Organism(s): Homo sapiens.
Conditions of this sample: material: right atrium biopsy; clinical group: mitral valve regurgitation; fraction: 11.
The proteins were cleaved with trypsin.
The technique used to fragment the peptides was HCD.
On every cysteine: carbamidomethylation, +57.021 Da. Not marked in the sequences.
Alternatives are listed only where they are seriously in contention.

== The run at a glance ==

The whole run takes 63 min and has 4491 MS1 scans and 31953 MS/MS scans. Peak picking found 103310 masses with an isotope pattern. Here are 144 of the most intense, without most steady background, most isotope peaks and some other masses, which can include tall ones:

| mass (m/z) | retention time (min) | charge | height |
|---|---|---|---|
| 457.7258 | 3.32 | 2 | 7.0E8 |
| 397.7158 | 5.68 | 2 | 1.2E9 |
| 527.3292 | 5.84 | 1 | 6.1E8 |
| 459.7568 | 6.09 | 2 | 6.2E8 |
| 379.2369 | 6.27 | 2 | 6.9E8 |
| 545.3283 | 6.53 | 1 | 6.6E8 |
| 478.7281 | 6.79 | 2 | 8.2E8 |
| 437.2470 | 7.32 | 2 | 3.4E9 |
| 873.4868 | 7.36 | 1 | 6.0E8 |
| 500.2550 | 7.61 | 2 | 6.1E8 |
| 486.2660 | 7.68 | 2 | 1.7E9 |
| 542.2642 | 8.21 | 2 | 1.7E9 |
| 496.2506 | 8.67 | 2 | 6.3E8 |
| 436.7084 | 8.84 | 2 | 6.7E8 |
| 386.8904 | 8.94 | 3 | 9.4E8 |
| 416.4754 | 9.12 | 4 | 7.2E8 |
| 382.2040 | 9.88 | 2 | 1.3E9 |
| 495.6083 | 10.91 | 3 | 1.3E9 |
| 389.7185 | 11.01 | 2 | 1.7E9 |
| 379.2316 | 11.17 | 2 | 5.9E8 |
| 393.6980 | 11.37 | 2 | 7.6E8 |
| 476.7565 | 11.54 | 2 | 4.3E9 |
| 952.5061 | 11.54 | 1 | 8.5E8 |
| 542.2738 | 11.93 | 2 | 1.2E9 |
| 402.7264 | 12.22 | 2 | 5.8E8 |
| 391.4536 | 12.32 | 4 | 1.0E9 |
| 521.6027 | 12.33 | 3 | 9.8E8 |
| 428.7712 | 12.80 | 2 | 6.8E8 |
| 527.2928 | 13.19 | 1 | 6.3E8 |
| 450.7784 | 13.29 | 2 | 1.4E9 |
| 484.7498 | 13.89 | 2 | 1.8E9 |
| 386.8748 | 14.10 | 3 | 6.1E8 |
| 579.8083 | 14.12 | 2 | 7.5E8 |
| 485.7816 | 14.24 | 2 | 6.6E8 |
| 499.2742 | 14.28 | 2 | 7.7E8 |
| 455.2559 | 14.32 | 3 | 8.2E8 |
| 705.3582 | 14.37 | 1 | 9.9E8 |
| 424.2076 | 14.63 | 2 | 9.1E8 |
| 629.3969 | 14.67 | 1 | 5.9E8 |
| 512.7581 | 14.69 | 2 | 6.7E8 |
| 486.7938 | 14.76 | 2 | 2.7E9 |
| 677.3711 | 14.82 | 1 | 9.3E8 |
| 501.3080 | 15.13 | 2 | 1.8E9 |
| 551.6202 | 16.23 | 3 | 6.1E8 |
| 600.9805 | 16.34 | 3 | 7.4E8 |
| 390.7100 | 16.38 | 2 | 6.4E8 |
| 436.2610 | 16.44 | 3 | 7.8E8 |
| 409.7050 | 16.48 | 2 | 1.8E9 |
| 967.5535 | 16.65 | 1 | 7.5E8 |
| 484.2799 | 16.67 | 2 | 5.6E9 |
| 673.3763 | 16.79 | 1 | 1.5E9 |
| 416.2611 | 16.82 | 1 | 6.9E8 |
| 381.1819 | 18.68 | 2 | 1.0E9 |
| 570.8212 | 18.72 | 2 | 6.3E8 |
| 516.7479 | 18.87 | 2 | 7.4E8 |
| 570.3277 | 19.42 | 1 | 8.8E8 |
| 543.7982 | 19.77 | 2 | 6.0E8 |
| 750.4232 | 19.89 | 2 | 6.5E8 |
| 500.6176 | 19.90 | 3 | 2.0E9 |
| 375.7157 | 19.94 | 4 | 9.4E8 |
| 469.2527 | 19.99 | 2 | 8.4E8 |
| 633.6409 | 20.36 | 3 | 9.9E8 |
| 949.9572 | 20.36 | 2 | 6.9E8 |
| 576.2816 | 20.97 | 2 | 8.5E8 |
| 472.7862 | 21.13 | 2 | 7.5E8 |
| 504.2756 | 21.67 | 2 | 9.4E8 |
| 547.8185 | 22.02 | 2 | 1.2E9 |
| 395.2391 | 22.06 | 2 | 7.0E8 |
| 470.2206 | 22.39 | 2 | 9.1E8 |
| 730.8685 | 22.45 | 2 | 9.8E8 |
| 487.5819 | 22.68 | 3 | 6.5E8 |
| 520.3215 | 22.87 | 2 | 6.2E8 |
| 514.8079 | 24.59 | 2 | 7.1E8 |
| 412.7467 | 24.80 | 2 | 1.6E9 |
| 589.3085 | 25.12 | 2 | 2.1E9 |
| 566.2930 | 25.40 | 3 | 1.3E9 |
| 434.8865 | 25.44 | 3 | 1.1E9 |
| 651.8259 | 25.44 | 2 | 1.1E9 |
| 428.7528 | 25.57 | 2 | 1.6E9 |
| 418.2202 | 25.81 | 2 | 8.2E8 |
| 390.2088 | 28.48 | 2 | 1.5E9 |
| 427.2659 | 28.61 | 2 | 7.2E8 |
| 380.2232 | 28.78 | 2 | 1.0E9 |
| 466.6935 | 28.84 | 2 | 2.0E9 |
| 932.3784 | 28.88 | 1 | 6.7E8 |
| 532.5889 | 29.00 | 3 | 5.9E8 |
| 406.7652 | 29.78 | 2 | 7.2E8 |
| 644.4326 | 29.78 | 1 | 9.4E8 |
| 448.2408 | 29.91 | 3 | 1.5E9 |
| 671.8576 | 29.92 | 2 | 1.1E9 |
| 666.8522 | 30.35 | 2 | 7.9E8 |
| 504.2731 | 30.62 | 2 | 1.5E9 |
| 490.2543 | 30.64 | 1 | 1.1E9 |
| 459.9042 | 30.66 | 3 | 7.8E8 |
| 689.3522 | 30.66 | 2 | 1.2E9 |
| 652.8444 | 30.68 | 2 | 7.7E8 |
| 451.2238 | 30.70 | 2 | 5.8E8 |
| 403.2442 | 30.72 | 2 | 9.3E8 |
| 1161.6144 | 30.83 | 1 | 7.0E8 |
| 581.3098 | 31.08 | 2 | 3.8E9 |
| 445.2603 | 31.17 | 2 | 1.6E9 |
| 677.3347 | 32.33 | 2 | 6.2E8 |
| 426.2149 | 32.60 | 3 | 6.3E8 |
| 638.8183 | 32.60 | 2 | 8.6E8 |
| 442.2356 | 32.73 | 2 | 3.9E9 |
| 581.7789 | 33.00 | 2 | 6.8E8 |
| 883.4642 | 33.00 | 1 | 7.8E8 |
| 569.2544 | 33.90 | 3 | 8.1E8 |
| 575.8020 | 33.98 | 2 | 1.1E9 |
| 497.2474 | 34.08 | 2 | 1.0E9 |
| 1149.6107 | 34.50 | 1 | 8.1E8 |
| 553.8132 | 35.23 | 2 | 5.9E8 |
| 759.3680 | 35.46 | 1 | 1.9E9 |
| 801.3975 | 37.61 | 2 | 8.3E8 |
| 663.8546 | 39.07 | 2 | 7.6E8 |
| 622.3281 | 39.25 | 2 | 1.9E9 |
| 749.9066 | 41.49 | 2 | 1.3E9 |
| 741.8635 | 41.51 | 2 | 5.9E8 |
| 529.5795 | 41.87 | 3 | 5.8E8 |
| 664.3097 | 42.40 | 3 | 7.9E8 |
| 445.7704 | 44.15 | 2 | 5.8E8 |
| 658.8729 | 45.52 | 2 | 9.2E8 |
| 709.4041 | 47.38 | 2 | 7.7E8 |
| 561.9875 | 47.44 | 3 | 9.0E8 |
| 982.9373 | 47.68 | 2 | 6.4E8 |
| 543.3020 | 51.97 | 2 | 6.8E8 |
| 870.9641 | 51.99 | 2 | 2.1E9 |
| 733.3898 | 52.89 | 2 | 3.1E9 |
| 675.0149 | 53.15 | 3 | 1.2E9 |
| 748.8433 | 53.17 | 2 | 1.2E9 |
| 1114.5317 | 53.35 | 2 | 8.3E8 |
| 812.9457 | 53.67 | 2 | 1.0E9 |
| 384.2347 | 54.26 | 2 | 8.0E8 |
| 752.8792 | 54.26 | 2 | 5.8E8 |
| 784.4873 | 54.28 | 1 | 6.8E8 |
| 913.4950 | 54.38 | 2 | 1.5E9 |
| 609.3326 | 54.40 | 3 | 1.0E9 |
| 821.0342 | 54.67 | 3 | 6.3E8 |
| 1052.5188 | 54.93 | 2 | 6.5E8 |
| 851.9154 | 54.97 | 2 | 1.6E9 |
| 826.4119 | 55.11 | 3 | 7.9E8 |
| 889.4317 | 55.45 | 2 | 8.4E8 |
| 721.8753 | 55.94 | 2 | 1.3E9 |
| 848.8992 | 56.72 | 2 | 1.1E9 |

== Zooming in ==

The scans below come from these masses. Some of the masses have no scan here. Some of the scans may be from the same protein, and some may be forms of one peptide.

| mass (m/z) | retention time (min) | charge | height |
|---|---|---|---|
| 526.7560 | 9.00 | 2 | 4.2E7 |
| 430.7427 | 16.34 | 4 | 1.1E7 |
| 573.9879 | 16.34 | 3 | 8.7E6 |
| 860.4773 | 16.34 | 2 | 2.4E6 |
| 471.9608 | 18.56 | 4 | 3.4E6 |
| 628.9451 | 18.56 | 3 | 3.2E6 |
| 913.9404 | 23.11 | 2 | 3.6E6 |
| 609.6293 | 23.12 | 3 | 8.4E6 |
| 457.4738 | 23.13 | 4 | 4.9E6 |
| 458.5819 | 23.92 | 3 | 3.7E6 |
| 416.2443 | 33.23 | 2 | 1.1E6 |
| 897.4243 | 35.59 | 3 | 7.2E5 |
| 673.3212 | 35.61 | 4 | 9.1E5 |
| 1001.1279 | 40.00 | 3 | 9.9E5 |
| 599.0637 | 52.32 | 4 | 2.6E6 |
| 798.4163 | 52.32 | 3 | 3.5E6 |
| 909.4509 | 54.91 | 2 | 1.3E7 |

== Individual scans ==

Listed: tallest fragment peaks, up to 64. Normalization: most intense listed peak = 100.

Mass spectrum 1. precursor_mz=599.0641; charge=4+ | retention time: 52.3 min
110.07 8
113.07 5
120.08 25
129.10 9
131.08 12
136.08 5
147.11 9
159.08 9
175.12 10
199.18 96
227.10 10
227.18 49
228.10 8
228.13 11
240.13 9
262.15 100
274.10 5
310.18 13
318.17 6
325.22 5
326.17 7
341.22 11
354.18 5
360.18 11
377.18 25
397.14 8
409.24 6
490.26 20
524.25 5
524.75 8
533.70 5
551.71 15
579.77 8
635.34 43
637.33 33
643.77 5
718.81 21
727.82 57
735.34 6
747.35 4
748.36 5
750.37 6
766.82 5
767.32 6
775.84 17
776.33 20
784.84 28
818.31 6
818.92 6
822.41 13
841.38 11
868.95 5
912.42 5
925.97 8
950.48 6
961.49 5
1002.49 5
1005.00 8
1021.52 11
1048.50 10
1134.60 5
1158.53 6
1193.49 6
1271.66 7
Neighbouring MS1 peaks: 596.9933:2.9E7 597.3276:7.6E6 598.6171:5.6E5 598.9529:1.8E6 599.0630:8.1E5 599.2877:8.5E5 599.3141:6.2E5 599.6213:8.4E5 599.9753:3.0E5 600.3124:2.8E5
Annotation:
| m/z | ion |
|---|---|
| 147.11 | y1 |
| 310.18 | y2 |
| 409.24 | y3 |
| 635.34 | y5 |
| 318.17 | y5++ |
| 750.37 | y6 |
| 950.48 | y8 |
| 1021.52 | y9 |
| 1134.60 | y10 |
| 1271.66 | y11 |
| 818.92 | y14++ |
| 925.97 | y16++ |
| 961.49 | y17++ |
| 1005.00 | y18++ |
| 227.18 | b2 |
| 129.10 | y1-H2O |
| 199.18 | a2 |
| 274.10 | internal SAD |
| 326.17 | internal LDP |
| 110.07 | H immonium |
| 136.08 | Y immonium |
Shortlist: {"LLGTSADVDIHHLASLDPEVYK": "99%"}

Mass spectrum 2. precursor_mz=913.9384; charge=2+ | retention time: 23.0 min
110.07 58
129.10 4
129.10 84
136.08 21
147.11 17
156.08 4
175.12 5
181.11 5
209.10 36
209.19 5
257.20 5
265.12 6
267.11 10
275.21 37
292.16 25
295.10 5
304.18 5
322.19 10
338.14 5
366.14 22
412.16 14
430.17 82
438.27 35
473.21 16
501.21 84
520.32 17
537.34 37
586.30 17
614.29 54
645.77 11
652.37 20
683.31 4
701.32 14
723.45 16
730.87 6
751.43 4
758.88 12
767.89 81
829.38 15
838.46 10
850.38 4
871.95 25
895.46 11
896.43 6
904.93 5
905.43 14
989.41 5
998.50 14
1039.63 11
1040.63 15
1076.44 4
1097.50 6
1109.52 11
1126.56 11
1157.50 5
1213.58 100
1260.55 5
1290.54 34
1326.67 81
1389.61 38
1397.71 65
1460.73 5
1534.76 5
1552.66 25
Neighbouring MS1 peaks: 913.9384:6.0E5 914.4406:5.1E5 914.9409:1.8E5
Annotation:
| m/z | ion |
|---|---|
| 147.11 | y1 |
| 275.21 | y2 |
| 438.27 | y3 |
| 537.34 | y4 |
| 652.37 | y5 |
| 751.43 | y6 |
| 838.46 | y7 |
| 998.50 | y8 |
| 1126.56 | y9 |
| 1213.58 | y10 |
| 1326.67 | y11 |
| 1397.71 | y12 |
| 1534.76 | y13 |
| 767.89 | y13++ |
| 430.17 | b3 |
| 501.21 | b4 |
| 614.29 | b5 |
| 701.32 | b6 |
| 829.38 | b7 |
| 989.41 | b8 |
| 1076.44 | b9 |
| 1290.54 | b11 |
| 645.77 | b11++ |
| 1389.61 | b12 |
| 1552.66 | b13 |
| 129.10 | y1-H2O |
| 257.20 | y2-H2O |
| 1109.52 | y9-NH3 |
| 758.88 | y13-H2O++ |
| 412.16 | b3-H2O |
| 683.31 | b6-H2O |
| 1157.50 | b10-H2O |
| 265.12 | a2 |
| 473.21 | a4 |
| 586.30 | a5 |
| 904.93 | precursor-H2O++ |
| 905.43 | precursor-NH3++ |
| 181.11 | internal HA-CO |
| 209.10 | internal HA |
| 267.11 | internal EH |
| 292.16 | internal YK |
| 322.19 | internal HAL |
| 338.14 | internal EHA |
| 110.07 | H immonium |
| 136.08 | Y immonium |
Shortlist: {"YEHALSQCSVDVYKK": "99%"}

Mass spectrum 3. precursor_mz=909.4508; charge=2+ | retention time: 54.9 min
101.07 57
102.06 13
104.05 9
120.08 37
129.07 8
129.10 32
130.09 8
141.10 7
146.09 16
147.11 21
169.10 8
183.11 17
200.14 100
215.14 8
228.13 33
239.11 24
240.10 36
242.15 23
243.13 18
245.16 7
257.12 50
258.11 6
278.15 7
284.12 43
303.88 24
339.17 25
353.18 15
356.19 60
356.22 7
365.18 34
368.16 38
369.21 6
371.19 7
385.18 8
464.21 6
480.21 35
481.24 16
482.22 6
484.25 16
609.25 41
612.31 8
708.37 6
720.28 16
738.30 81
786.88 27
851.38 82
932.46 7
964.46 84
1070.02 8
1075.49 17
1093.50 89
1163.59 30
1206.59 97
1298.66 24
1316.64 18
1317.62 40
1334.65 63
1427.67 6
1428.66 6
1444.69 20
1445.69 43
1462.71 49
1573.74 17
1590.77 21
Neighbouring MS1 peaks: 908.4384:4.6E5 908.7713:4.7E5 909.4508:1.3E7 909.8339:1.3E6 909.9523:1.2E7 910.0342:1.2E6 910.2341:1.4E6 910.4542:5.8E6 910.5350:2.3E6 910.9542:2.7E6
Annotation:
| m/z | ion |
|---|---|
| 147.11 | y1 |
| 278.15 | y2 |
| 365.18 | y3 |
| 480.21 | y4 |
| 609.25 | y5 |
| 738.30 | y6 |
| 851.38 | y7 |
| 964.46 | y8 |
| 1093.50 | y9 |
| 1206.59 | y10 |
| 1334.65 | y11 |
| 1462.71 | y12 |
| 1590.77 | y13 |
| 228.13 | b2 |
| 356.19 | b3 |
| 484.25 | b4 |
| 612.31 | b5 |
| 129.10 | y1-H2O |
| 130.09 | y1-NH3 |
| 720.28 | y6-H2O |
| 1075.49 | y9-H2O |
| 1316.64 | y11-H2O |
| 1317.62 | y11-NH3 |
| 1444.69 | y12-H2O |
| 1445.69 | y12-NH3 |
| 1573.74 | y13-NH3 |
| 786.88 | y13-H2O++ |
| 339.17 | b3-NH3 |
| 708.37 | b6-NH3 |
| 200.14 | a2 |
| 215.14 | internal LE-CO |
| 242.15 | internal LQ |
| 243.13 | internal LE |
| 257.12 | internal QQ |
| 353.18 | internal QLE-H2O |
| 356.22 | internal LEL |
| 371.19 | internal QLE |
| 385.18 | internal QQQ |
| 101.07 | Q immonium |
| 102.06 | E immonium |
| 104.05 | M immonium |
Shortlist: {"NLQQQLELLEEDSMK": "99%"}

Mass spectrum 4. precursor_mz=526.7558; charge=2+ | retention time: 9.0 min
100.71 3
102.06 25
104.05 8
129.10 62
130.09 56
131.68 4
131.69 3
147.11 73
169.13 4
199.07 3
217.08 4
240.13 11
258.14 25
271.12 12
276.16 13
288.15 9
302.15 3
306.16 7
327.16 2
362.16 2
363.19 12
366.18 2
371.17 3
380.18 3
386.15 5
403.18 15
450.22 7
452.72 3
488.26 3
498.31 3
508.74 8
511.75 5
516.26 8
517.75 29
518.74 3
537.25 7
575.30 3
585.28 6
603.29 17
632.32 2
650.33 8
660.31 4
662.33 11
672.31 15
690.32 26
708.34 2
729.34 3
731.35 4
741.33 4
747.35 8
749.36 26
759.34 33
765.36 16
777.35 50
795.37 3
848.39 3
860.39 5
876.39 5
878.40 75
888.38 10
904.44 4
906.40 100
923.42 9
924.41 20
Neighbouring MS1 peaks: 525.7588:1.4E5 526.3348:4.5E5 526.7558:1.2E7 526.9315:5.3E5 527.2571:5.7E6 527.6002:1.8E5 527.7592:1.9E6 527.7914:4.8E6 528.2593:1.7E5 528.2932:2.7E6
Annotation:
| m/z | ion |
|---|---|
| 147.11 | y1 |
| 276.16 | y2 |
| 363.19 | y3 |
| 450.22 | y4 |
| 537.25 | y5 |
| 650.33 | y6 |
| 765.36 | y7 |
| 288.15 | b2 |
| 403.18 | b3 |
| 516.26 | b4 |
| 603.29 | b5 |
| 302.15 | b5++ |
| 690.32 | b6 |
| 777.35 | b7 |
| 906.40 | b8 |
| 129.10 | y1-H2O |
| 130.09 | y1-NH3 |
| 258.14 | y2-H2O |
| 632.32 | y6-H2O |
| 747.35 | y7-H2O |
| 904.44 | y8-NH3 |
| 452.72 | y8-NH3++ |
| 271.12 | b2-NH3 |
| 386.15 | b3-NH3 |
| 585.28 | b5-H2O |
| 672.31 | b6-H2O |
| 759.34 | b7-H2O |
| 380.18 | b7-H2O++ |
| 888.38 | b8-H2O |
| 488.26 | a4 |
| 575.30 | a5 |
| 662.33 | a6 |
| 749.36 | a7 |
| 878.40 | a8 |
| 517.75 | precursor-H2O++ |
| 199.07 | internal SE-H2O |
| 217.08 | internal SE |
| 102.06 | E immonium |
| 104.05 | M immonium |
Shortlist: {"MRDLSSSEK": "99%"}

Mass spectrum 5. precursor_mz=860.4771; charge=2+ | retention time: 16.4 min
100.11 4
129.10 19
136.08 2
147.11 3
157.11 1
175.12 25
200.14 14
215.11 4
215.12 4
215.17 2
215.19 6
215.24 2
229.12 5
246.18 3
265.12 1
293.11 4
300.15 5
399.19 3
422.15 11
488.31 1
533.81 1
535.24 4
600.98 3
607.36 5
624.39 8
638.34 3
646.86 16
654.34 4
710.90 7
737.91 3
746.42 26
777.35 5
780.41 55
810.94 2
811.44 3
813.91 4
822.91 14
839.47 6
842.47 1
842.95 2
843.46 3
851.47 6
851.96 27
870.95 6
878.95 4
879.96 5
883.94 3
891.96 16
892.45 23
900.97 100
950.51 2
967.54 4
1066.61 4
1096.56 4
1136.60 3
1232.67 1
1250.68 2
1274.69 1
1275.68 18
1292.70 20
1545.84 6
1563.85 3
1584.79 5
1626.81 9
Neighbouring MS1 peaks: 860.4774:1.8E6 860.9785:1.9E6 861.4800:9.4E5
Annotation:
| m/z | ion |
|---|---|
| 175.12 | y1 |
| 624.39 | y5 |
| 839.47 | y7 |
| 967.54 | y8 |
| 1066.61 | y9 |
| 533.81 | y9++ |
| 1292.70 | y11 |
| 646.86 | y11++ |
| 710.90 | y12++ |
| 746.42 | y13++ |
| 810.94 | y14++ |
| 229.12 | b2 |
| 300.15 | b3 |
| 654.34 | b6 |
| 1096.56 | b10 |
| 1545.84 | b14 |
| 157.11 | y1-H2O |
| 607.36 | y5-NH3 |
| 1274.69 | y11-H2O |
| 1275.68 | y11-NH3 |
| 638.34 | y11-NH3++ |
| 737.91 | y13-NH3++ |
| 851.47 | precursor-H2O++ |
| 851.96 | precursor-NH3++ |
| 811.44 | y14++ 13C |
Shortlist: {"VEAKPEVQSQPPRVR": "99%"}

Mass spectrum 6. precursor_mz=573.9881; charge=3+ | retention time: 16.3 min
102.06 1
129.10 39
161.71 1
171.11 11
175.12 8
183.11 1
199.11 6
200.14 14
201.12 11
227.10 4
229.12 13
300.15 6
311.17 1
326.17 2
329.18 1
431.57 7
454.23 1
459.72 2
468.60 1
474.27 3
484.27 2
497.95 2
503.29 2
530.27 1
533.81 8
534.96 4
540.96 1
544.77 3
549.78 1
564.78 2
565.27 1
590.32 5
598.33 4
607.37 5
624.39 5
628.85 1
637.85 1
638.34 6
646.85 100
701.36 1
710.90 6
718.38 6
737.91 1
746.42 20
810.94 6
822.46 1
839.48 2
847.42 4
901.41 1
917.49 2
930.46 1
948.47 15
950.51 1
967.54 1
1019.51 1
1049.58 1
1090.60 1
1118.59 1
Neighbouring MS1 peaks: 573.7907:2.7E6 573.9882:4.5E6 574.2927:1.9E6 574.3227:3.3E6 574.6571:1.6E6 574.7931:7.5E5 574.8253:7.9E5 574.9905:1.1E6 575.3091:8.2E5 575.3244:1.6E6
The same neutral mass as scan 5, in a different charge state and at about the same time. Shared peaks include that scan's y5, y7, y8, y9++, y11++, y12++, y13++ and y14++.
Annotation:
| m/z | ion |
|---|---|
| 175.12 | y1 |
| 624.39 | y5 |
| 839.48 | y7 |
| 967.54 | y8 |
| 484.27 | y8++ |
| 533.81 | y9++ |
| 598.33 | y10++ |
| 646.85 | y11++ |
| 710.90 | y12++ |
| 474.27 | y12+++ |
| 746.42 | y13++ |
| 497.95 | y13+++ |
| 810.94 | y14++ |
| 540.96 | y14+++ |
| 229.12 | b2 |
| 300.15 | b3 |
| 607.37 | y5-NH3 |
| 822.46 | y7-NH3 |
| 1049.58 | y9-NH3 |
| 637.85 | y11-H2O++ |
| 638.34 | y11-NH3++ |
| 737.91 | y13-NH3++ |
| 201.12 | a2 |
| 199.11 | internal PE-CO |
| 200.14 | internal AK |
| 227.10 | internal PE |
| 311.17 | internal EAK-H2O |
| 326.17 | internal PEV |
| 329.18 | internal EAK |
| 454.23 | internal PEVQ |
| 102.06 | E immonium |
Shortlist: {"VEAKPEVQSQPPRVR": "99%"}

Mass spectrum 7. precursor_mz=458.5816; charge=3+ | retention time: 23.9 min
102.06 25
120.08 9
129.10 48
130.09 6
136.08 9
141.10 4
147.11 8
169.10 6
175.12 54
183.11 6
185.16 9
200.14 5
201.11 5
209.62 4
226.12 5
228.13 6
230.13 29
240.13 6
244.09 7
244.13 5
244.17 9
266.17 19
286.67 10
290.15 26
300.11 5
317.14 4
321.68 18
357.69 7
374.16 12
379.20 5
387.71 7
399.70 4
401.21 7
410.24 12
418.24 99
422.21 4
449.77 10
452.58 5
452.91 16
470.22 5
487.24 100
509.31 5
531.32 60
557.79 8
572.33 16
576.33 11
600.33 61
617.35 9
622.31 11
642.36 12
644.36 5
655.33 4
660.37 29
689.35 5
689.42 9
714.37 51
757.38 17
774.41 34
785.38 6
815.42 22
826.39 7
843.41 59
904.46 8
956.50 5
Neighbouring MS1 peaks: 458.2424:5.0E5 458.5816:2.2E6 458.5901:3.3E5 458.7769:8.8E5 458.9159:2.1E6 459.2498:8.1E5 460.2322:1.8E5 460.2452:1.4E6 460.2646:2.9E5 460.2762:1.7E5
Annotation:
| m/z | ion |
|---|---|
| 175.12 | y1 |
| 290.15 | y2 |
| 418.24 | y3 |
| 209.62 | y3++ |
| 531.32 | y4 |
| 266.17 | y4++ |
| 660.37 | y5 |
| 774.41 | y6 |
| 387.71 | y6++ |
| 317.14 | b2 |
| 374.16 | b3 |
| 487.24 | b4 |
| 244.13 | b4++ |
| 600.33 | b5 |
| 714.37 | b6 |
| 357.69 | b6++ |
| 843.41 | b7 |
| 422.21 | b7++ |
| 956.50 | b8 |
| 401.21 | y3-NH3 |
| 201.11 | y3-NH3++ |
| 642.36 | y5-H2O |
| 321.68 | y5-H2O++ |
| 757.38 | y6-NH3 |
| 379.20 | y6-NH3++ |
| 300.11 | b2-NH3 |
| 470.22 | b4-NH3 |
| 826.39 | b7-NH3 |
| 572.33 | a5 |
| 815.42 | a7 |
| 452.58 | precursor-H2O+++ |
| 452.91 | precursor-NH3+++ |
| 200.14 | internal LN-CO |
| 228.13 | internal LN |
| 244.09 | internal NE |
| 102.06 | E immonium |
Shortlist: {"CRGILNEIKDR": "99%"}

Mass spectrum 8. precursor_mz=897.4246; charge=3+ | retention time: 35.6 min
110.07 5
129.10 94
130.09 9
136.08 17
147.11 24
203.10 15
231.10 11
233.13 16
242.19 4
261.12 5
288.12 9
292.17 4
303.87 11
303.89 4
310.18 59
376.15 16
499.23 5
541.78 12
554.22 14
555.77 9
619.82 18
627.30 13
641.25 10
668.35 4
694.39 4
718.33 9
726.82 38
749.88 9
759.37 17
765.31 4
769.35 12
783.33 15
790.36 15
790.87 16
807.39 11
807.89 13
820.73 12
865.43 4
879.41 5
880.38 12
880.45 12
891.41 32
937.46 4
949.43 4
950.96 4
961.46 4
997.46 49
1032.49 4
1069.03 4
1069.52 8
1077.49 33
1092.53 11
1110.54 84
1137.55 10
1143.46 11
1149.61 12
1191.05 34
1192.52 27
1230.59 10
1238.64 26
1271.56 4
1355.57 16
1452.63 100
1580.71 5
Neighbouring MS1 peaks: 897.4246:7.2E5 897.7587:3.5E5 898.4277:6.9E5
Annotation:
| m/z | ion |
|---|---|
| 147.11 | y1 |
| 310.18 | y2 |
| 627.30 | y5 |
| 790.36 | y6 |
| 891.41 | y7 |
| 1077.49 | y8 |
| 1192.52 | y9 |
| 1355.57 | y10 |
| 1452.63 | y11 |
| 726.82 | y11++ |
| 1580.71 | y12 |
| 790.87 | y12++ |
| 961.46 | y15++ |
| 1069.03 | y17++ |
| 1137.55 | y18++ |
| 1230.59 | y20++ |
| 820.73 | y20+++ |
| 231.10 | b2 |
| 288.12 | b3 |
| 554.22 | b5 |
| 641.25 | b6 |
| 769.35 | b7 |
| 997.46 | b9 |
| 499.23 | b9++ |
| 1110.54 | b10 |
| 555.77 | b10++ |
| 1238.64 | b11 |
| 619.82 | b11++ |
| 668.35 | b12++ |
| 749.88 | b13++ |
| 807.39 | b14++ |
| 950.96 | b16++ |
| 1032.49 | b17++ |
| 1191.05 | b20++ |
| 129.10 | y1-H2O |
| 130.09 | y1-NH3 |
| 292.17 | y2-H2O |
| 880.38 | b8-H2O |
| 1092.53 | b10-H2O |
| 203.10 | a2 |
| 233.13 | internal PY-CO |
| 242.19 | internal IK |
| 261.12 | internal PY |
| 376.15 | internal PYD |
| 110.07 | H immonium |
| 136.08 | Y immonium |
| 807.89 | b14++ 13C |
| 1069.52 | y17++ 13C |
Shortlist: {"TEGEHSKEVIKPYDWTYTTDYK": "99%"}

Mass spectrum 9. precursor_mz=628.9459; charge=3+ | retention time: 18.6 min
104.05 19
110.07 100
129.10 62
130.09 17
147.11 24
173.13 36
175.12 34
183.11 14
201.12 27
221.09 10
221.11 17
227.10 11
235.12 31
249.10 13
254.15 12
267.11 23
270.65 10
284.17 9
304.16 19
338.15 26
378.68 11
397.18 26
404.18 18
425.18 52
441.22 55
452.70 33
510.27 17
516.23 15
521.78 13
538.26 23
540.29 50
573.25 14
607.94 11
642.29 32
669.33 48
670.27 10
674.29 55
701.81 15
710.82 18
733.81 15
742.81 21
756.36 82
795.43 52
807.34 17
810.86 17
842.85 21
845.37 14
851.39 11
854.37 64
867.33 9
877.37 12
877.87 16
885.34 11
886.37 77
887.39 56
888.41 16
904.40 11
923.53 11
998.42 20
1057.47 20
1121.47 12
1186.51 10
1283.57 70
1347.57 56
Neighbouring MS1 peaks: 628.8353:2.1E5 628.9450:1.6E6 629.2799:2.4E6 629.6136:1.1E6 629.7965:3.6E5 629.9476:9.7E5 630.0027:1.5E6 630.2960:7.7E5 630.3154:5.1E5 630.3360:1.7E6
Annotation:
| m/z | ion |
|---|---|
| 175.12 | y1 |
| 304.16 | y2 |
| 441.22 | y3 |
| 221.11 | y3++ |
| 540.29 | y4 |
| 270.65 | y4++ |
| 669.33 | y5 |
| 756.36 | y6 |
| 378.68 | y6++ |
| 1121.47 | y9 |
| 1347.57 | y11 |
| 674.29 | y11++ |
| 742.81 | y12++ |
| 807.34 | y13++ |
| 842.85 | y14++ |
| 886.37 | y15++ |
| 201.12 | b2 |
| 538.26 | b5 |
| 851.39 | b8 |
| 998.42 | b9 |
| 1057.47 | y9-CH4SO |
| 1186.51 | y10-CH4SO |
| 1283.57 | y11-CH4SO |
| 642.29 | y11-CH4SO++ |
| 710.82 | y12-CH4SO++ |
| 733.81 | y12-H2O++ |
| 810.86 | y14-CH4SO++ |
| 854.37 | y15-CH4SO++ |
| 877.37 | y15-H2O++ |
| 877.87 | y15-NH3++ |
| 183.11 | b2-H2O |
| 254.15 | b3-H2O |
| 173.13 | a2 |
| 510.27 | a5 |
| 227.10 | internal PE |
| 235.12 | internal HP |
| 249.10 | internal EH-H2O |
| 267.11 | internal EH |
| 338.15 | internal AEH |
| 425.18 | internal SAEH |
| 104.05 | M immonium |
| 110.07 | H immonium |
Shortlist: {"ISAEHPESM(+15.99)MSEVHER": "98%"}

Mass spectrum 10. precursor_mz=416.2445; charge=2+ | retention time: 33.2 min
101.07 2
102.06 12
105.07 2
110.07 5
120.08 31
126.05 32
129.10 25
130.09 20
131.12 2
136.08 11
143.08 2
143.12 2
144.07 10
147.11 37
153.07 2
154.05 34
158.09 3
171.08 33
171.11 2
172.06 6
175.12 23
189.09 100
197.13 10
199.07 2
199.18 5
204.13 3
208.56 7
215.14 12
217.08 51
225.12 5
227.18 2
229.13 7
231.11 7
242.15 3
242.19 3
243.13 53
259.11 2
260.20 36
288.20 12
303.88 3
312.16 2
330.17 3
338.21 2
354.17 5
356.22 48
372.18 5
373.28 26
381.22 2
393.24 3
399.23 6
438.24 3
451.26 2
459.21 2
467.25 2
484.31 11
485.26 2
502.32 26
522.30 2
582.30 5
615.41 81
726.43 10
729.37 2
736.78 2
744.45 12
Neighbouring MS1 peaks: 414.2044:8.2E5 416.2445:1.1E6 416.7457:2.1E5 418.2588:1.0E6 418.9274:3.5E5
Annotation:
| m/z | ion |
|---|---|
| 147.11 | y1 |
| 260.20 | y2 |
| 373.28 | y3 |
| 502.32 | y4 |
| 615.41 | y5 |
| 744.45 | y6 |
| 217.08 | b2 |
| 330.17 | b3 |
| 459.21 | b4 |
| 129.10 | y1-H2O |
| 130.09 | y1-NH3 |
| 242.19 | y2-H2O |
| 484.31 | y4-H2O |
| 726.43 | y6-H2O |
| 199.07 | b2-H2O |
| 312.16 | b3-H2O |
| 189.09 | a2 |
| 199.18 | internal LL-CO |
| 215.14 | internal EL-CO |
| 225.12 | internal EL-H2O |
| 227.18 | internal LL |
| 243.13 | internal EL |
| 338.21 | internal LEL-H2O |
| 354.17 | internal ELE-H2O |
| 356.22 | internal LEL |
| 372.18 | internal ELE |
| 485.26 | internal ELEL |
| 102.06 | E immonium |
Shortlist: {"SELELLK": "50%", "SELEILK": "50%"}
I/L variants: identical fragment masses.

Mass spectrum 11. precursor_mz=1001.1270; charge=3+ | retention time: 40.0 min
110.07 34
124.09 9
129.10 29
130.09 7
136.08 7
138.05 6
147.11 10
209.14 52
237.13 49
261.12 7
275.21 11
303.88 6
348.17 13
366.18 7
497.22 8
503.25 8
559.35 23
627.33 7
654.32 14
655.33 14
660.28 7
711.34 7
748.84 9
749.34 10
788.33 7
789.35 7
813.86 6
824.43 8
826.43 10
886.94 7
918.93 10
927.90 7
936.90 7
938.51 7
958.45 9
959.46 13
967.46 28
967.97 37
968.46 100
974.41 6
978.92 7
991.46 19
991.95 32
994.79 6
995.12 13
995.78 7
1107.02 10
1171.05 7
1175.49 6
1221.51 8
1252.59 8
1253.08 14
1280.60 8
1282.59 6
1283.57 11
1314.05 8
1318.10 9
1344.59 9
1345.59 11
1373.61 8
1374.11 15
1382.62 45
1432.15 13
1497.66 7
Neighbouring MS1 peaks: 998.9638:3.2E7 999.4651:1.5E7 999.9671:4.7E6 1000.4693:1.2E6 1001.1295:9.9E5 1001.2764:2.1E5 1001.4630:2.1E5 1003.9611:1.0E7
Annotation:
| m/z | ion |
|---|---|
| 147.11 | y1 |
| 275.21 | y2 |
| 559.35 | y5 |
| 1107.02 | y18++ |
| 1171.05 | y19++ |
| 1252.59 | y20++ |
| 1318.10 | y21++ |
| 1382.62 | y22++ |
| 1432.15 | y23++ |
| 237.13 | b2 |
| 366.18 | b3 |
| 497.22 | b4 |
| 660.28 | b5 |
| 788.33 | b6 |
| 974.41 | b7 |
| 1221.51 | b19++ |
| 1314.05 | b21++ |
| 129.10 | y1-H2O |
| 130.09 | y1-NH3 |
| 1373.61 | y22-H2O++ |
| 1374.11 | y22-NH3++ |
| 348.17 | b3-H2O |
| 209.14 | a2 |
| 994.79 | precursor-H2O+++ |
| 995.12 | precursor-NH3+++ |
| 110.07 | H immonium |
| 136.08 | Y immonium |
| 1253.08 | y20++ 13C |
Shortlist: {"HVEMYQWVETEESREYTEDGQVKK via the M+1 peak": "90%"}

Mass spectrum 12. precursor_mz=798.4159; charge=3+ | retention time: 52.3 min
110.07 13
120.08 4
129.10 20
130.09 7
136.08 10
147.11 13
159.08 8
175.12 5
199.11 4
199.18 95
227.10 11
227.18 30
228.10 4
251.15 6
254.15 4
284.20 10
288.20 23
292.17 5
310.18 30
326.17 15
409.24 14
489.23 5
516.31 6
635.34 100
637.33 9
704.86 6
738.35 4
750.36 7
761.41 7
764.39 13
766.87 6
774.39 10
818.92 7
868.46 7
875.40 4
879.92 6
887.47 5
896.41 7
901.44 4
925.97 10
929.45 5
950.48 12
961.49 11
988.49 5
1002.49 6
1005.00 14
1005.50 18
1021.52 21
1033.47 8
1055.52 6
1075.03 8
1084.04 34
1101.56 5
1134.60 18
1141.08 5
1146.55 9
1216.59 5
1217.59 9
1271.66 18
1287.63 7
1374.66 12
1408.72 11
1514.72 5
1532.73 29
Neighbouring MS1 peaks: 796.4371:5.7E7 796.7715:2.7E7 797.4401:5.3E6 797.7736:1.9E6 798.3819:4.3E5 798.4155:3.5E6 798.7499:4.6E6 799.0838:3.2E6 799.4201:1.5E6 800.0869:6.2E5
The same neutral mass as scan 1, at another charge and at about the same time. Shared peaks include scan 1's y8, y9, y10, y11, y14++, y16++, y17++ and y18++.
Annotation:
| m/z | ion |
|---|---|
| 147.11 | y1 |
| 310.18 | y2 |
| 409.24 | y3 |
| 635.34 | y5 |
| 750.36 | y6 |
| 950.48 | y8 |
| 1021.52 | y9 |
| 1134.60 | y10 |
| 1271.66 | y11 |
| 1408.72 | y12 |
| 704.86 | y12++ |
| 761.41 | y13++ |
| 818.92 | y14++ |
| 868.46 | y15++ |
| 925.97 | y16++ |
| 961.49 | y17++ |
| 1005.00 | y18++ |
| 1055.52 | y19++ |
| 1084.04 | y20++ |
| 227.18 | b2 |
| 284.20 | b3 |
| 129.10 | y1-H2O |
| 130.09 | y1-NH3 |
| 292.17 | y2-H2O |
| 1075.03 | y20-H2O++ |
| 199.18 | a2 |
| 159.08 | internal GT |
| 199.11 | internal PE-CO |
| 227.10 | internal PE |
| 251.15 | internal IH |
| 326.17 | internal LDP |
| 489.23 | internal PEVY |
| 110.07 | H immonium |
| 136.08 | Y immonium |
| 1005.50 | y18++ 13C |
Shortlist: {"LLGTSADVDIHHLASLDPEVYK": "99%"}

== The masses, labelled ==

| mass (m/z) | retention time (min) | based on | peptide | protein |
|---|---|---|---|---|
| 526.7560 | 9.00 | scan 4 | MRDLSSSEK | DCTN1 |
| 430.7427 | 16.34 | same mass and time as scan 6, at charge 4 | VEAKPEVQSQPPRVR | G3BP2 |
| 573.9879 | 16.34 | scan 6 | VEAKPEVQSQPPRVR | G3BP2 |
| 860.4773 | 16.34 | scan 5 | VEAKPEVQSQPPRVR | G3BP2 |
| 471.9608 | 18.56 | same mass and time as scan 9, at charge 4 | ISAEHPESM(+15.99)MSEVHER | CCDC141 |
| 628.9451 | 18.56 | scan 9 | ISAEHPESM(+15.99)MSEVHER | CCDC141 |
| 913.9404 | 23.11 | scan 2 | YEHALSQCSVDVYKK | DCTN1 |
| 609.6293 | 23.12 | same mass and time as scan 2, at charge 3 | YEHALSQCSVDVYKK | DCTN1 |
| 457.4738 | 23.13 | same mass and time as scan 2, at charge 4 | YEHALSQCSVDVYKK | DCTN1 |
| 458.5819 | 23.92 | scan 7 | CRGILNEIKDR | C8B |
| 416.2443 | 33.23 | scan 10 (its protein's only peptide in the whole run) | SELELLK (I or L uncertain) | PM20D2 (or a close relative) (rests on one peptide) |
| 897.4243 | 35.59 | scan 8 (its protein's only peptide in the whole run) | TEGEHSKEVIKPYDWTYTTDYK | TIPRL (rests on one peptide) |
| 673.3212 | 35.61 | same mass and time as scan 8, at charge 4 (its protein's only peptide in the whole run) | TEGEHSKEVIKPYDWTYTTDYK | TIPRL (rests on one peptide) |
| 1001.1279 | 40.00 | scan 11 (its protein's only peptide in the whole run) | HVEMYQWVETEESREYTEDGQVKK via the M+1 peak | TMEM43 (rests on one peptide) |
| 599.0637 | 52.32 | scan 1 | LLGTSADVDIHHLASLDPEVYK | UBE3C |
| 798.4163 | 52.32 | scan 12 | LLGTSADVDIHHLASLDPEVYK | UBE3C |
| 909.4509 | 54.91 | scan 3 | NLQQQLELLEEDSMK | CCDC141 |

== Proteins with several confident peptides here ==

- Scans 2 and 4: 2 peptides of Dynactin subunit 1 (DCTN1, Q14203). These scans cover residues 377-385 and 670-684 of its 1278 residues.
- Scans 3 and 9: 2 peptides of Coiled-coil domain-containing protein 141 (CCDC141, Q6ZP82). These scans cover residues 867-881 and 1315-1330 of its 1530 residues.